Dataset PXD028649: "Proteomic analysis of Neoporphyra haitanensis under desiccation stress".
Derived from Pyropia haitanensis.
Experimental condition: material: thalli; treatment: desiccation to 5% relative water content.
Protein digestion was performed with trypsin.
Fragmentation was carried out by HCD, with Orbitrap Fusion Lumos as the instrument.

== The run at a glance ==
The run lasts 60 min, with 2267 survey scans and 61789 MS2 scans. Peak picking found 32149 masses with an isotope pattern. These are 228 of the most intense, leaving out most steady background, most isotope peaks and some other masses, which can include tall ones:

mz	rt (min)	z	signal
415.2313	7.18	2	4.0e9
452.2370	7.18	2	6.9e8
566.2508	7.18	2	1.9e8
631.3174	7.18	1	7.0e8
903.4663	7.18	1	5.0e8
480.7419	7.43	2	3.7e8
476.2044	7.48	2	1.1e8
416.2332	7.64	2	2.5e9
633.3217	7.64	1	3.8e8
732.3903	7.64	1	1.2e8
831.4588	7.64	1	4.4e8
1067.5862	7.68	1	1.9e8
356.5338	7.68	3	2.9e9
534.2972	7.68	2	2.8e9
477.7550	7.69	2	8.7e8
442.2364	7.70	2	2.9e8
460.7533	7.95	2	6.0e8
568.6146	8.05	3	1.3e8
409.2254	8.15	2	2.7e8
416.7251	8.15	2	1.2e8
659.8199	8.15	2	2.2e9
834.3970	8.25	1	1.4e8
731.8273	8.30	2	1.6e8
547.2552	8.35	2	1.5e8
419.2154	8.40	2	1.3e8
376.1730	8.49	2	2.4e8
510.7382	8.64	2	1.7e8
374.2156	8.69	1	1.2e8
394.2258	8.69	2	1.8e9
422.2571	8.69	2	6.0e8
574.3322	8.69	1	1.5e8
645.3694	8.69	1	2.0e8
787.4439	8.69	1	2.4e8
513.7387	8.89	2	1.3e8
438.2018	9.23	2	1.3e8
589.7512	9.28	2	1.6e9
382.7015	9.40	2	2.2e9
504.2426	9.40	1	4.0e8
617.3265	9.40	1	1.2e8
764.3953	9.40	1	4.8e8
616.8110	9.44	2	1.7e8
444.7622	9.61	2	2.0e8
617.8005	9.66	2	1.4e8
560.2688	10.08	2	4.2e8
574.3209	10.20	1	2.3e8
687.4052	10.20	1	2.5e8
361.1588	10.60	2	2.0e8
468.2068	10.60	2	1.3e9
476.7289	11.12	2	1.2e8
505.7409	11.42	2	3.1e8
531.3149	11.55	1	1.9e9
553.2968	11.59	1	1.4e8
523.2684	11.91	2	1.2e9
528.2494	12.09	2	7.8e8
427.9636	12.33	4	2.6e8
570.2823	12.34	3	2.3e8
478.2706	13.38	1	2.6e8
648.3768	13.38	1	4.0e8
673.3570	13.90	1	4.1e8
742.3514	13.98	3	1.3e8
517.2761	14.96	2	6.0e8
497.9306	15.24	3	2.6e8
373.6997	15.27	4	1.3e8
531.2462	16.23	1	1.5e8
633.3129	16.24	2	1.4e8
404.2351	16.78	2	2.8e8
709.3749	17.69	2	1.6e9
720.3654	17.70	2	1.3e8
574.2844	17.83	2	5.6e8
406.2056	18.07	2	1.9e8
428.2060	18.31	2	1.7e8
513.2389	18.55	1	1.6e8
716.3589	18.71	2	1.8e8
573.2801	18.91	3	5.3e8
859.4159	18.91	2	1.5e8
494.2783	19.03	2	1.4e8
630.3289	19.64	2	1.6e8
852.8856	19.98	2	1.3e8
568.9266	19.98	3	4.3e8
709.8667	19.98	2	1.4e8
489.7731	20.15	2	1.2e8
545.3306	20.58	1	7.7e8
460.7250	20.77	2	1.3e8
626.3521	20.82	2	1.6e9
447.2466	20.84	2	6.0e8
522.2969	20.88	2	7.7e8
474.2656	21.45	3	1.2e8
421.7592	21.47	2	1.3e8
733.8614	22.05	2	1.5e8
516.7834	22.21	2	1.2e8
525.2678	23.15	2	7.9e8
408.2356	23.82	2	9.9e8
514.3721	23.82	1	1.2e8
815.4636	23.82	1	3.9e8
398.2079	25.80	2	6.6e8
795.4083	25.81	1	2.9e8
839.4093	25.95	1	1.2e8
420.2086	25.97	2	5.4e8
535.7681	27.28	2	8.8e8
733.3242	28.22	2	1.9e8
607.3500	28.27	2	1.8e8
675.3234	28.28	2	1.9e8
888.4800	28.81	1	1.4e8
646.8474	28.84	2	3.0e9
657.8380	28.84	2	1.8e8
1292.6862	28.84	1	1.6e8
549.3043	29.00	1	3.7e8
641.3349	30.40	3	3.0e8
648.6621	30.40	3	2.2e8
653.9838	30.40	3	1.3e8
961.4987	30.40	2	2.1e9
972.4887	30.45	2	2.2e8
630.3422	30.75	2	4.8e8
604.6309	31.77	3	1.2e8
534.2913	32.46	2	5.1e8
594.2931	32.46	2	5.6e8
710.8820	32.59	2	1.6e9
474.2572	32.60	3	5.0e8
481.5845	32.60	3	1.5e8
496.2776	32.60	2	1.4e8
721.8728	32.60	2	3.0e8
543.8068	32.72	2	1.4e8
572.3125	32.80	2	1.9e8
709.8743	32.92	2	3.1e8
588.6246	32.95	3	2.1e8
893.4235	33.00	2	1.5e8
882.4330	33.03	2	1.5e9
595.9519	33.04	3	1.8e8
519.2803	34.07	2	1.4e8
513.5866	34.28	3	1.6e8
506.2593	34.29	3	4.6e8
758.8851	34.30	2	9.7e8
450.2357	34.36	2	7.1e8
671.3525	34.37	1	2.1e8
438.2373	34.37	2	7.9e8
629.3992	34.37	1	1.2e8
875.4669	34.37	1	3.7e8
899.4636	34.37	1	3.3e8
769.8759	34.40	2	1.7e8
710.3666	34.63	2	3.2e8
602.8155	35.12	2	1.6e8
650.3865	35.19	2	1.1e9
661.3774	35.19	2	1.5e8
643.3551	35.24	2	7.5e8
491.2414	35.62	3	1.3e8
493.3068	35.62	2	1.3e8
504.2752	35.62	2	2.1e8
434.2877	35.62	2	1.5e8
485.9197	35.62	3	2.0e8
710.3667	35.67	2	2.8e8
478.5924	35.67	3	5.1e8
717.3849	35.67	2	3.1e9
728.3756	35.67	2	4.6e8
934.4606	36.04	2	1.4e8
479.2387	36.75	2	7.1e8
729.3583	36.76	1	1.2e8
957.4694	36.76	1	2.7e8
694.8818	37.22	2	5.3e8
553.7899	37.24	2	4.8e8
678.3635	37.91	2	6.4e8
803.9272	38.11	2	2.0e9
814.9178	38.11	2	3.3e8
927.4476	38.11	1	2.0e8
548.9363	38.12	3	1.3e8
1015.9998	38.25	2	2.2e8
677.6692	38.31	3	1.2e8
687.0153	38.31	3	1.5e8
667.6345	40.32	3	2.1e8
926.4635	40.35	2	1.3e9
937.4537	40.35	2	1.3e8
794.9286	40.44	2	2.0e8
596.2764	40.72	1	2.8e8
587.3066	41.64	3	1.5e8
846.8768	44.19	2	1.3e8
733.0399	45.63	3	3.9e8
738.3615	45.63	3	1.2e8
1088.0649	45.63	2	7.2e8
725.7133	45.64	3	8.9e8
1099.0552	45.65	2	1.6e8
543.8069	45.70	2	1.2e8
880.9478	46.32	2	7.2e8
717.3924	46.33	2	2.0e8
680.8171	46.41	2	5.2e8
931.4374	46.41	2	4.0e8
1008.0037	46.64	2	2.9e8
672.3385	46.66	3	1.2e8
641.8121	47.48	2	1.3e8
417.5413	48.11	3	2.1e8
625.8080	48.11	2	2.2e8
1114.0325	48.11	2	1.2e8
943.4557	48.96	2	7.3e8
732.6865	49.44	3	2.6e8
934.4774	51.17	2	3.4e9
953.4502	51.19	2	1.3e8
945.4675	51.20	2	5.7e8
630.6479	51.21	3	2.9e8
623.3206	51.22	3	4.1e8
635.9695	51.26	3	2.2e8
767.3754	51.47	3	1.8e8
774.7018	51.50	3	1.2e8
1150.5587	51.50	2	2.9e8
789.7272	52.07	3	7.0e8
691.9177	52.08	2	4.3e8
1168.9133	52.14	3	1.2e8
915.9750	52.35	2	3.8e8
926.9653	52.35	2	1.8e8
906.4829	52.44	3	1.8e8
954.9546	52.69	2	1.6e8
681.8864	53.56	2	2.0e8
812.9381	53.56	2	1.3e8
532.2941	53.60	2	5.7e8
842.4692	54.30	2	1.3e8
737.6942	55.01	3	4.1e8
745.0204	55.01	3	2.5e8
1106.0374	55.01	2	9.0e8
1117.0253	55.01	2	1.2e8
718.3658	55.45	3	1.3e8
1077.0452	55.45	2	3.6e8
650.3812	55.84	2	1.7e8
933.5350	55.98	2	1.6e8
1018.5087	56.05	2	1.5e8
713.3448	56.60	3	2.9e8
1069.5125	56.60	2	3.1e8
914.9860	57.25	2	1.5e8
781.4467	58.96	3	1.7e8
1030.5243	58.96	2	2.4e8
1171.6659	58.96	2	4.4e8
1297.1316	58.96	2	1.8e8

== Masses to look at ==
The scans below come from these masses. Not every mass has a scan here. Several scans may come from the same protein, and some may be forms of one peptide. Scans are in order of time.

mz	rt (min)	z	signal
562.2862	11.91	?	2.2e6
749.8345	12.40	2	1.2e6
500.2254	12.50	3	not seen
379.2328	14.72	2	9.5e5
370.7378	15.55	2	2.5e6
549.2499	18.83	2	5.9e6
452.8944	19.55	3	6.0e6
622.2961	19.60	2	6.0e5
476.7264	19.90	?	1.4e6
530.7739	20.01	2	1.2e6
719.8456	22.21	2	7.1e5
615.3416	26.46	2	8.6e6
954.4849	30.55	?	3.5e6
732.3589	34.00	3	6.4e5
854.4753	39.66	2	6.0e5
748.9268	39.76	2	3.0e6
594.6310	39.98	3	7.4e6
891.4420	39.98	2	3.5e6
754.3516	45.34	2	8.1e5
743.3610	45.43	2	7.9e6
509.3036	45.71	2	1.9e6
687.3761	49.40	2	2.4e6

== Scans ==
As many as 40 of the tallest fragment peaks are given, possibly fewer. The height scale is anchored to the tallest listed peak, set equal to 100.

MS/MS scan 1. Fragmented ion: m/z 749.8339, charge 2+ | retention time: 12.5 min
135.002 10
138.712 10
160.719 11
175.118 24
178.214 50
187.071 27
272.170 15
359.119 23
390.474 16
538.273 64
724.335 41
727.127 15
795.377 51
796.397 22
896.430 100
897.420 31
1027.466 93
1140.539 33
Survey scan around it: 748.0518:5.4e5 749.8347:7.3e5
What it could be:
1. GDGEIMTAGEPEHR [high]
Source protein: Uncharacterized protein (I4F81_011886, A0ACC3CHN7, Pyropia yezoensis)
Interpreted peaks: 896.43: y8, 1027.47: y9, 538.27: y4, 795.38: y7, 724.34: y6, 1140.54: y10, 187.07: int(GE), 175.12: y1, 359.12: b4

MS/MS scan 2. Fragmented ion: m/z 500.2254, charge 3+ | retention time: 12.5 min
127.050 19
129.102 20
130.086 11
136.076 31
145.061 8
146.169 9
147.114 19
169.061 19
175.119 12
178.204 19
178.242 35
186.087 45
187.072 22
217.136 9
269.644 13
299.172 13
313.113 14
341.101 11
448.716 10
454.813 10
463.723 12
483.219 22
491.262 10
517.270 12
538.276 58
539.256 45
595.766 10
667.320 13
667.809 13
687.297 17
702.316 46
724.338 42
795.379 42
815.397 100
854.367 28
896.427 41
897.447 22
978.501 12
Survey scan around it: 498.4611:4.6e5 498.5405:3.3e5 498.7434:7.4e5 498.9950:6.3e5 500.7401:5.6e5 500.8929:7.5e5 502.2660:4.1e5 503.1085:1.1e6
The same neutral mass as scan 1, at another charge and at about the same time. Shared peaks include scan 1's y1, y4, y6, y7 and y8.
What it could be:
1. GDGEIMTAGEPEHR [fairly high]
Source protein: Uncharacterized protein (I4F81_011886, A0ACC3CHN7, Pyropia yezoensis)
Interpreted peaks: 538.28: y4, 795.38: y7, 724.34: y6, 896.43: y8, 667.32: y5, 269.64: y4(2+), 175.12: y1, 448.72: y8(2+), 145.06: a2

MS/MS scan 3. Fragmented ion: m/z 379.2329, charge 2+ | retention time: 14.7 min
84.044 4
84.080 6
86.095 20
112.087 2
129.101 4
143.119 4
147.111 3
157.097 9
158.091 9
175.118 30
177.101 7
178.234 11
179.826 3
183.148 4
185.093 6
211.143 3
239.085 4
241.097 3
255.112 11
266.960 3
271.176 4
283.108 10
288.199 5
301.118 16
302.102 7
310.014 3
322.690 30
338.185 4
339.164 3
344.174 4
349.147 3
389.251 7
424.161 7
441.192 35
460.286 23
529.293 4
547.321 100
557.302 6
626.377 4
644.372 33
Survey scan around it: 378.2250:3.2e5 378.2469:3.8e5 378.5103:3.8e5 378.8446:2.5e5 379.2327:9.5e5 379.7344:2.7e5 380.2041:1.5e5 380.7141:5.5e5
What it could be:
1. LPSATIR [high]
Source protein: Uncharacterized protein (I4F81_011237, A0ACC3CFW6, Pyropia yezoensis)
Interpreted peaks: 547.32: y5, 644.37: y6, 322.69: y6(2+), 175.12: y1, 460.29: y4, 86.10: immonium L/I, 157.10: int(PS-CO), 158.09: y1-NH3, 389.25: y3, 185.09: int(PS), 288.20: y2, 271.18: y2-NH3, 183.15: a2, 211.14: b2, 112.09: immonium R-NH3

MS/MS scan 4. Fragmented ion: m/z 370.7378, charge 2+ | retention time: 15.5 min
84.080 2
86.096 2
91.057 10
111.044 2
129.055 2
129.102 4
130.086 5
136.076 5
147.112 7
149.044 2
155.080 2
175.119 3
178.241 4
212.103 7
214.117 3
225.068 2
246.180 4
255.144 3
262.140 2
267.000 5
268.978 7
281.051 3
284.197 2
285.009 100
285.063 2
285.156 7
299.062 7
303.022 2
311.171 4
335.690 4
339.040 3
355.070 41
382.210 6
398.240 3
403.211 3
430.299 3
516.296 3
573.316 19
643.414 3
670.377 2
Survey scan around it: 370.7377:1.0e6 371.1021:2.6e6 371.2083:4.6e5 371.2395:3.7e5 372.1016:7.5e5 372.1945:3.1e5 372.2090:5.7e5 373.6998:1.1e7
What it could be:
1. PNVALVK [fairly high]
Source protein: MDAR (A0A0A7TUT8, Pyropia haitanensis)
Interpreted peaks: 147.11: y1, 212.10: b2, 382.21: b4, 130.09: y1-NH3, 246.18: y2, 129.10: y1-H2O, 311.17: b3, 643.41: y6, 430.30: y4, 86.10: immonium L/I, 84.08: immonium K-NH3

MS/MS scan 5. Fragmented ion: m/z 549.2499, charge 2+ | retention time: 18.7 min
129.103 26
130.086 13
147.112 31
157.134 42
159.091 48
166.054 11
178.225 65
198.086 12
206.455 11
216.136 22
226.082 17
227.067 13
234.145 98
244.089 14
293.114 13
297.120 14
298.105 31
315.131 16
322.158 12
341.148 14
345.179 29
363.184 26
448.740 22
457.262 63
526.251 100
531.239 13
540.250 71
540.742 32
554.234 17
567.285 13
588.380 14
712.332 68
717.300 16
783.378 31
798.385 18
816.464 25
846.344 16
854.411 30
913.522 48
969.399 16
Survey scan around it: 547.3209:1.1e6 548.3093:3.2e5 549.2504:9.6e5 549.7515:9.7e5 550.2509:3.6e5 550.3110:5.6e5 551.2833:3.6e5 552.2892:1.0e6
What it could be:
1. QDAAWYESK [high]
Source protein: MDAR (A0A0A7TUT8, Pyropia haitanensis)
Interpreted peaks: 526.25: y4, 234.15: y2, 540.25: parent-H2O(2+), 712.33: y5, 159.09: immonium W, 540.74: parent-NH3(2+), 298.11: b3-NH3, 147.11: y1, 783.38: y6, 854.41: y7, 345.18: y3-H2O, 363.18: y3, 129.10: y1-H2O, 216.14: y2-H2O, 554.23: b5-H2O, 226.08: b2-H2O, 315.13: b3, 846.34: b7-H2O, 717.30: b6-H2O, 297.12: b3-H2O, 244.09: b2, 130.09: y1-NH3, 227.07: b2-NH3, 293.11: int(YE)

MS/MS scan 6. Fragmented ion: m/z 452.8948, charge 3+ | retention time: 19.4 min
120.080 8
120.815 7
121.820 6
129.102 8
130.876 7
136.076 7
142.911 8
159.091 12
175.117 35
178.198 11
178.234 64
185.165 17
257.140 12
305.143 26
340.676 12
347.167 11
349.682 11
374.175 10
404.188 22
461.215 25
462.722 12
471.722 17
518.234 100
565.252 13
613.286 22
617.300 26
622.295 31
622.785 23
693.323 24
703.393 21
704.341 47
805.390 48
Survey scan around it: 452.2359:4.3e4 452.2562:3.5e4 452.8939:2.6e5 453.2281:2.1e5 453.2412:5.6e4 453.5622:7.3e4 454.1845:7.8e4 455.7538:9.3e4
What it could be:
1. LPGFHTSVGGGGDR [high]
Source protein: MDAR (A0A0A7TUT8, Pyropia haitanensis)
Interpreted peaks: 518.23: y6, 805.39: y9, 704.34: y8, 175.12: y1, 622.30: y13(2+), 617.30: y7, 461.22: y5, 404.19: y4, 613.29: y13-H2O(2+), 471.72: y10(2+), 565.25: y12-NH3(2+), 462.72: y10-H2O(2+), 347.17: y3, 120.08: immonium F

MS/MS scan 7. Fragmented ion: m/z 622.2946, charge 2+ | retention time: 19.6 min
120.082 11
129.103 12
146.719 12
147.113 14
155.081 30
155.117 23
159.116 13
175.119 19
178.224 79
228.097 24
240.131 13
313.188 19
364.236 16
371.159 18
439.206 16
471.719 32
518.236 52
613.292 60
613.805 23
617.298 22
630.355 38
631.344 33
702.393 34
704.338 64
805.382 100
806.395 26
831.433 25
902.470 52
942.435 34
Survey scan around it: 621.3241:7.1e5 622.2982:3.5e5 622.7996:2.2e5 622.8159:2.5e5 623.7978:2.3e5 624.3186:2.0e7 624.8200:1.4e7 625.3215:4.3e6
Compared with scan 6, this peptide measures about 113.09 Da lighter. Shared peaks include that scan's y1, y6, y7, y8, y9 and y10(2+).
What it could be:
1. PGFHTSVGGGGDR [high]
Source protein: MDAR (A0A0A7TUT8, Pyropia haitanensis)
Interpreted peaks: 805.38: y9, 704.34: y8, 613.29: parent-H2O(2+), 518.24: y6, 942.44: y10, 471.72: y10(2+), 155.08: b2, 617.30: y7, 175.12: y1, 439.21: b4, 120.08: immonium F

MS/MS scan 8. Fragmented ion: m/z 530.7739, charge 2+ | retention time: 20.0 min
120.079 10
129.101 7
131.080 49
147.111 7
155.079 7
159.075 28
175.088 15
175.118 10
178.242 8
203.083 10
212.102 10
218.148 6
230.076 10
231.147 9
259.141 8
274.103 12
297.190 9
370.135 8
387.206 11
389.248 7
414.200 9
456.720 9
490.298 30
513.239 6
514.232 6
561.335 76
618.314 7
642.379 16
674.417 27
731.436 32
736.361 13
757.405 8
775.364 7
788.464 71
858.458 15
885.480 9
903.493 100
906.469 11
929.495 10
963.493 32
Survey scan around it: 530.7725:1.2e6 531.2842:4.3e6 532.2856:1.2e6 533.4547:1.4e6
What it could be:
1. PGGLFNQEAK [medium]
Source protein: Uncharacterized protein (I4F81_002756, A0ACC3BQN2, Pyropia yezoensis), if the peptide is right
Interpreted peaks: 963.49: y9, 736.36: y6, 906.47: y8, 120.08: immonium F, 212.10: b3, 147.11: y1, 155.08: b2, 129.10: y1-H2O, 218.15: y2

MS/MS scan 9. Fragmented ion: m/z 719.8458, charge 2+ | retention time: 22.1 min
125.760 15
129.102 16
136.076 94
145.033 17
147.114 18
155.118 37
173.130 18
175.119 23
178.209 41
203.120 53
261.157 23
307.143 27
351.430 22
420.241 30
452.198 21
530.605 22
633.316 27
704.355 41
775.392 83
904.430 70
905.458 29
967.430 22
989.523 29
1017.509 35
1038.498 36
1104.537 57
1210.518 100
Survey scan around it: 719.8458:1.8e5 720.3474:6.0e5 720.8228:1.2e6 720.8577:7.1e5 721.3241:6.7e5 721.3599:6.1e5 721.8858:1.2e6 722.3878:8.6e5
What it could be:
1. GGGYSLEAASGEVNK [high]
Source protein: Uncharacterized protein (I4F81_009712, A0ACC3CAT4, Pyropia yezoensis)
Interpreted peaks: 136.08: immonium Y, 775.39: y8, 904.43: y9, 1104.54: y11, 704.36: y7, 1017.51: y10, 633.32: y6, 261.16: y2, 147.11: y1, 129.10: y1-H2O

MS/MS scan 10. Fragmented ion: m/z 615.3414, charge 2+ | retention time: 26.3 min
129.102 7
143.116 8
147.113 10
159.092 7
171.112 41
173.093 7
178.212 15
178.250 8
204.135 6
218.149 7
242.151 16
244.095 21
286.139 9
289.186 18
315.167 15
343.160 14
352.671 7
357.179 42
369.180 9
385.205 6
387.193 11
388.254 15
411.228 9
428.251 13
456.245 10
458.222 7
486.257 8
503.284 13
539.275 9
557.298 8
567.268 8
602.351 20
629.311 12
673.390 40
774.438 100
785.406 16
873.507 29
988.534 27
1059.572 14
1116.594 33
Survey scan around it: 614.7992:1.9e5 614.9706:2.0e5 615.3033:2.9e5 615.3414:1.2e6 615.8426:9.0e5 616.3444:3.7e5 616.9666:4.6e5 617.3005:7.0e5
What it could be:
1. LGADVTAVDVAAK [high]
Source protein: MDAR (A0A0A7TUT8, Pyropia haitanensis)
Interpreted peaks: 774.44: y8, 357.18: b4, 171.11: b2, 673.39: y7, 1116.59: y12, 873.51: y9, 988.53: y10, 244.10: int(GAD), 602.35: y6, 289.19: y3, 242.15: b3, 388.25: y4, 343.16: int(GADV), 1059.57: y11, 428.25: y9-H2O(2+), 503.28: y5, 147.11: y1, 456.25: b5, 286.14: int(ADV), 143.12: a2, 486.26: y5-NH3, 557.30: b6, 218.15: y2, 173.09: int(TA), 129.10: y1-H2O

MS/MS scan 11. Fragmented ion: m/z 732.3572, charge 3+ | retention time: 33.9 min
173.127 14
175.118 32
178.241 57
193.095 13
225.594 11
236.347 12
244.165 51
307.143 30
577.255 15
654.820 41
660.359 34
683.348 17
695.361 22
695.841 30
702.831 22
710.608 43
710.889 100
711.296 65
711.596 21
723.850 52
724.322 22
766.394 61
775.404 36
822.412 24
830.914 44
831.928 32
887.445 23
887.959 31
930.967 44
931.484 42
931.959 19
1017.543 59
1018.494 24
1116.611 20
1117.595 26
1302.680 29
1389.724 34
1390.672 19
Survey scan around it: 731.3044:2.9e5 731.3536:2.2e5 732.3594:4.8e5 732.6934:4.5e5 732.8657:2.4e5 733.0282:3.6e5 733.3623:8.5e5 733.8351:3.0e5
What it could be:
1. GGGYSLEAASGEVNKDGESVLR [high]
Source protein: Uncharacterized protein (I4F81_009712, A0ACC3CAT4, Pyropia yezoensis)
Interpreted peaks: 766.39: y15(2+), 1017.54: y9, 930.97: y18(2+), 830.91: y16(2+), 775.40: y7, 1389.72: y13, 660.36: y6, 175.12: y1, 1302.68: y12, 822.41: y16-NH3(2+), 887.45: y17(2+), 695.36: y13(2+), 1116.61: y10

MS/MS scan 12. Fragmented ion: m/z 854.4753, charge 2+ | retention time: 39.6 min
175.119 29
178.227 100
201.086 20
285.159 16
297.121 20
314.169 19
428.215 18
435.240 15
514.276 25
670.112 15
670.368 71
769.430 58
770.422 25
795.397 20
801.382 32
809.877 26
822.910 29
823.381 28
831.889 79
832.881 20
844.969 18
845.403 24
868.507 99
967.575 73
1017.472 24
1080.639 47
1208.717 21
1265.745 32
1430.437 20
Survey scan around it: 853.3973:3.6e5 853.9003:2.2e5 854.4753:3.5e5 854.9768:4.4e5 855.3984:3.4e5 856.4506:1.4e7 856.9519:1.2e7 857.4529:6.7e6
What it could be:
1. AEIEGQLVVVGVGARPN [high]
Source protein: MDAR (A0A0A7TUT8, Pyropia haitanensis)
Interpreted peaks: 868.51: y9, 967.58: y10, 670.37: y7, 769.43: y8, 1080.64: y11, 1265.75: y13, 514.28: y5, 1208.72: y12, 201.09: b2, 314.17: b3, 428.22: int(IEGQ), 285.16: int(GVGA)

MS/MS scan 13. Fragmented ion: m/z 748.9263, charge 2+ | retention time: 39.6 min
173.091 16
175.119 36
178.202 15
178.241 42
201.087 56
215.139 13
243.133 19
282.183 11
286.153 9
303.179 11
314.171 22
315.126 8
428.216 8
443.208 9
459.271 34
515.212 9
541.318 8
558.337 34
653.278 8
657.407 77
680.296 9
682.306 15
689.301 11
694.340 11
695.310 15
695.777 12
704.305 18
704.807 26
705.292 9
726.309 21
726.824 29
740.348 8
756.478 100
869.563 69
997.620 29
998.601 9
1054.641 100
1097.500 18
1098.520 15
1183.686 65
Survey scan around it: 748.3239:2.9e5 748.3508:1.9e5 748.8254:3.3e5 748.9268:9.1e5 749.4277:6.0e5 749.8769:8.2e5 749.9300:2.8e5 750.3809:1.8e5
Compared with scan 12, this peptide measures about 211.10 Da lighter. Shared peaks include that scan's b2 and b3. Moved by the same mass: scan 12's y5 to 303.18 (y3 here), y7 to 459.27 (y5 here), y8 to 558.34 (y6 here), y9 to 657.41 (y7 here), y10 to 756.48 (y8 here).
What it could be:
1. AEIEGQLVVVGVGAR [high]
Source protein: MDAR (A0A0A7TUT8, Pyropia haitanensis)
Interpreted peaks: 756.48: y8, 1054.64: y11, 657.41: y7, 869.56: y9, 1183.69: y12, 201.09: b2, 175.12: y1, 459.27: y5, 558.34: y6, 997.62: y10, 314.17: b3, 243.13: int(EI), 173.09: a2, 215.14: int(EI-CO), 303.18: y3, 443.21: b4, 286.15: y3-NH3, 541.32: y6-NH3, 428.22: int(IEGQ)

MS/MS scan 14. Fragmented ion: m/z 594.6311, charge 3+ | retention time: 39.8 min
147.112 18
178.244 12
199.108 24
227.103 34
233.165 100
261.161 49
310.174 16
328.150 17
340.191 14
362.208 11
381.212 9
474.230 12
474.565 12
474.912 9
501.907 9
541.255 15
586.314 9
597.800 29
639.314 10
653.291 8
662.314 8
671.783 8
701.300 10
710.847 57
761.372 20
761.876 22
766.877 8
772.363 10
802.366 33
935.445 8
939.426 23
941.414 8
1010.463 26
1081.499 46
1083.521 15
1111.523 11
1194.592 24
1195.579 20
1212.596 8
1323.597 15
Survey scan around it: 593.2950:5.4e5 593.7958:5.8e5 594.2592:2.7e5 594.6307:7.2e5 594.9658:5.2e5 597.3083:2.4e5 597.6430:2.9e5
What it could be:
1. LFTPEIAAHYEEAYK [high]
Source protein: MDAR (A0A0A7TUT8, Pyropia haitanensis)
Interpreted peaks: 233.17: a2, 710.85: y12(2+), 261.16: b2, 1081.50: y9, 227.10: int(PE), 802.37: y6, 597.80: y10(2+), 1010.46: y8, 199.11: int(TP), 1194.59: y10, 939.43: y7, 761.88: y13(2+) iso1, 761.37: y13(2+), 147.11: y1, 328.15: int(TPE), 310.17: y2, 541.26: y9(2+), 1323.60: y11, 474.57: y12(3+) iso1, 474.23: y12(3+), 362.21: b3, 381.21: y3, 662.31: y11(2+)

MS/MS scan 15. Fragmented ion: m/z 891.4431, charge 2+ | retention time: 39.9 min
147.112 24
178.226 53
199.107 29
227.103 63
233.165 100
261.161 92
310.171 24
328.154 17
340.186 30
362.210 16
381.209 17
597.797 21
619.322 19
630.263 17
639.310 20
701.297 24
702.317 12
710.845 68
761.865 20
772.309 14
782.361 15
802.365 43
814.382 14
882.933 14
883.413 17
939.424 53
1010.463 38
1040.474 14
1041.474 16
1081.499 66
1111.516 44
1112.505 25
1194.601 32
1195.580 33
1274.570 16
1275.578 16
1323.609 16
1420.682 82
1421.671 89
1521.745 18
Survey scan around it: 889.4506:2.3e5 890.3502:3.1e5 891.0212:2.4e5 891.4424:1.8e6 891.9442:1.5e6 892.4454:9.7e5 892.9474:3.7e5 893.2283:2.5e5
Same neutral mass as scan 14, at another charge and at about the same time. Shared peaks include that scan's y6, y7, y8, y9, y10, y10(2+), y11 and y12(2+).
What it could be:
1. LFTPEIAAHYEEAYK [high]
Source protein: MDAR (A0A0A7TUT8, Pyropia haitanensis)
Interpreted peaks: 233.17: a2, 261.16: b2, 1420.68: y12, 710.85: y12(2+), 1081.50: y9, 227.10: int(PE), 939.42: y7, 802.37: y6, 1010.46: y8, 1194.60: y10, 340.19: int(PEI), 199.11: int(TP), 310.17: y2, 147.11: y1, 597.80: y10(2+), 639.31: y5, 619.32: int(PEIAAH), 1521.75: y13, 381.21: y3, 328.15: int(TPE), 1323.61: y11, 362.21: b3, 882.93: parent-NH3(2+)

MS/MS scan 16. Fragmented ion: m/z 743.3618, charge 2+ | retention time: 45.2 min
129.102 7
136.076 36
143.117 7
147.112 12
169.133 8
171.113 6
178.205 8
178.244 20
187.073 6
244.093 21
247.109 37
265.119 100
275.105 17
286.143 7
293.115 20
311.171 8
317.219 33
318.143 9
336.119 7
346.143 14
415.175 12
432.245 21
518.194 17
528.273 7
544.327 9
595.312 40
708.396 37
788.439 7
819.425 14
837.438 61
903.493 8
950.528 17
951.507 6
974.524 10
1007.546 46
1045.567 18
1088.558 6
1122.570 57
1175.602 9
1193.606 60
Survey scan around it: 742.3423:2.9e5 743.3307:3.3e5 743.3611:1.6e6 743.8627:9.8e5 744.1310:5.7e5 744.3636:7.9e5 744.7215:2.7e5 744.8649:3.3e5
What it could be:
1. EYADGLELYDGLK [high]
Source protein: MDAR (A0A0A7TUT8, Pyropia haitanensis)
Interpreted peaks: 265.12: a2, 837.44: y7, 1193.61: y11, 1122.57: y10, 1007.55: y9, 595.31: y5, 708.40: y6, 136.08: immonium Y, 317.22: y3, 244.09: int(ADG), 432.25: y4, 293.12: b2, 518.19: b5-H2O, 275.11: b2-H2O, 950.53: y8, 346.14: b3-H2O, 819.43: y7-H2O, 147.11: y1, 1175.60: y11-H2O, 129.10: y1-H2O, 336.12: int(YDG), 286.14: int(DGL), 143.12: int(GL-CO), 187.07: int(AD), 171.11: int(GL)

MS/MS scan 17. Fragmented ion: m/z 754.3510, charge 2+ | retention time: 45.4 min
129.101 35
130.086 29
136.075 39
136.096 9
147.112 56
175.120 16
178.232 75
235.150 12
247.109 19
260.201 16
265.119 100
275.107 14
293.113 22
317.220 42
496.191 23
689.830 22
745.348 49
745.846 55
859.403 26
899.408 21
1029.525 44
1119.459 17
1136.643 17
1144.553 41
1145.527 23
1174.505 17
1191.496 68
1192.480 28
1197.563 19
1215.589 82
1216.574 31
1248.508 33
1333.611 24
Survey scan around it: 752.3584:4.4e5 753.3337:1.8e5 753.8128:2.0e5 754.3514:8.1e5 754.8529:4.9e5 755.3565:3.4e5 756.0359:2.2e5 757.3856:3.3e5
Relative to scan 16, the neutral mass is about 21.98 Da heavier. Shared peaks include scan 16's b2, y1 and y3. Shifted by that mass: scan 16's y9 to 1029.53, y10 to 1144.55, y11 to 1215.59.
What it could be:
1. EYADGLELYDGLK with a sodium ion in place of a proton (+21.982 Da); the site is not settled [fairly high]
Source protein: MDAR (A0A0A7TUT8, Pyropia haitanensis)
Interpreted peaks: 265.12: a2, 1215.59: y11, 1191.50: b10, 147.11: y1, 745.85: parent-NH3(2+), 745.35: parent-H2O(2+), 1029.53: y9, 317.22: y3, 1144.55: y10, 136.08: immonium Y, 129.10: y1-H2O, 1248.51: b11, 130.09: y1-NH3, 689.83: y12(2+), 293.11: b2, 1197.56: y11-H2O, 260.20: y2, 275.11: b2-H2O

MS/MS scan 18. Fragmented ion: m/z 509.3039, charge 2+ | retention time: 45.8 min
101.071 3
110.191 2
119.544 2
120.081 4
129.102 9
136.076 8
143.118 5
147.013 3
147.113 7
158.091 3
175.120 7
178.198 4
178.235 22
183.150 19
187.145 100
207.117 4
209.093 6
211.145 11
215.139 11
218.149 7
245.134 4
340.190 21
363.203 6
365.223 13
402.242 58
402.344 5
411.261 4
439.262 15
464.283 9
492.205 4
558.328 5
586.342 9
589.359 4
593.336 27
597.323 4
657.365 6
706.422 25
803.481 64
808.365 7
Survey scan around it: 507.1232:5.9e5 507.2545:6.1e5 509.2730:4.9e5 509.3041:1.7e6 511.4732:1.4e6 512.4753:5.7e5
What it could be:
1. TIPLEVFAK [high]
Source protein: Uncharacterized protein (I4F81_009712, A0ACC3CAT4, Pyropia yezoensis)
Interpreted peaks: 187.15: a2, 803.48: y7, 402.24: y7(2+), 593.34: y5, 706.42: y6, 340.19: int(PLE), 183.15: int(IP-CO), 439.26: int(PLEV), 365.22: y3, 211.15: int(IP), 215.14: b2, 464.28: y4, 147.11: y1, 218.15: y2, 657.37: int(PLEVFA), 120.08: immonium F

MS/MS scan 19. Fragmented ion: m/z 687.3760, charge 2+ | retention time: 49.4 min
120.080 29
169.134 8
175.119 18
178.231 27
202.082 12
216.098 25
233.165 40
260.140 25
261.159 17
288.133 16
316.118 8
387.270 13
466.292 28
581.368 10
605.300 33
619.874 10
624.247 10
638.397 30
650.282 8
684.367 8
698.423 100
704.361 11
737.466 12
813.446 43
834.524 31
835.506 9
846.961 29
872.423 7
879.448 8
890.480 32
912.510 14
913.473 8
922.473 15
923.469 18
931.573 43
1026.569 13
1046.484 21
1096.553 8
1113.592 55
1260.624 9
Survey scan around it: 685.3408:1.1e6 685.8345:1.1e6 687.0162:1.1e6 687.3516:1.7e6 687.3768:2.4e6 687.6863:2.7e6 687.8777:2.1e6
What it could be:
1. FLSNVDPVDVLR [high]
Source protein: Uncharacterized protein (I4F81_010617, A0ACC3CEC1, Pyropia yezoensis)
Interpreted peaks: 698.42: y6, 1113.59: y10, 813.45: y7, 233.17: a2, 120.08: immonium F, 175.12: y1, 261.16: b2, 912.51: y8, 387.27: y3, 1026.57: y9, 202.08: int(SN), 1096.55: y10-NH3

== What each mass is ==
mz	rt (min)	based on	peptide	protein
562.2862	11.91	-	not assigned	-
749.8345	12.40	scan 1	GDGEIMTAGEPEHR	Uncharacterized protein (A0ACC3CHN7)
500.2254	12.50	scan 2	GDGEIMTAGEPEHR	Uncharacterized protein (A0ACC3CHN7)
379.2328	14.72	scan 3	LPSATIR	Uncharacterized protein (A0ACC3CFW6)
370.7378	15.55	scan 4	PNVALVK	MDAR (A0A0A7TUT8)
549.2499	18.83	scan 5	QDAAWYESK	MDAR (A0A0A7TUT8)
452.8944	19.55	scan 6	LPGFHTSVGGGGDR	MDAR (A0A0A7TUT8)
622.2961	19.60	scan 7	PGFHTSVGGGGDR	MDAR (A0A0A7TUT8)
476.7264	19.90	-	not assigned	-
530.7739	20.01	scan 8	PGGLFNQEAK (uncertain)	Uncharacterized protein (A0ACC3BQN2), if the peptide is right
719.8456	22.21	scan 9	GGGYSLEAASGEVNK	Uncharacterized protein (A0ACC3CAT4)
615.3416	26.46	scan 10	LGADVTAVDVAAK	MDAR (A0A0A7TUT8)
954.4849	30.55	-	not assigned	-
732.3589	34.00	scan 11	GGGYSLEAASGEVNKDGESVLR	Uncharacterized protein (A0ACC3CAT4)
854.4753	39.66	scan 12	AEIEGQLVVVGVGARPN	MDAR (A0A0A7TUT8)
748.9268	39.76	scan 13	AEIEGQLVVVGVGAR	MDAR (A0A0A7TUT8)
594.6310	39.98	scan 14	LFTPEIAAHYEEAYK	MDAR (A0A0A7TUT8)
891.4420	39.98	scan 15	LFTPEIAAHYEEAYK	MDAR (A0A0A7TUT8)
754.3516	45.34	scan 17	EYADGLELYDGLK plus a sodium ion in place of a proton (+21.982 Da), site not determined	MDAR (A0A0A7TUT8)
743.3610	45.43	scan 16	EYADGLELYDGLK	MDAR (A0A0A7TUT8)
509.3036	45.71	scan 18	TIPLEVFAK	Uncharacterized protein (A0ACC3CAT4)
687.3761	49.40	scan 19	FLSNVDPVDVLR	Uncharacterized protein (A0ACC3CEC1)

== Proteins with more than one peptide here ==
- Scans 4, 5, 6, 7, 10, 12, 13, 14, 15, 16 and 17: 9 peptides of MDAR (A0A0A7TUT8, Pyropia haitanensis). These scans cover residues 114-136, 142-154, 197-209, 252-266 and 302-323 of its 359 residues.
- Scans 9, 11 and 18: 3 peptides of Uncharacterized protein (I4F81_009712, A0ACC3CAT4, Pyropia yezoensis). These scans cover residues 120-141 and 355-363 of its 473 residues.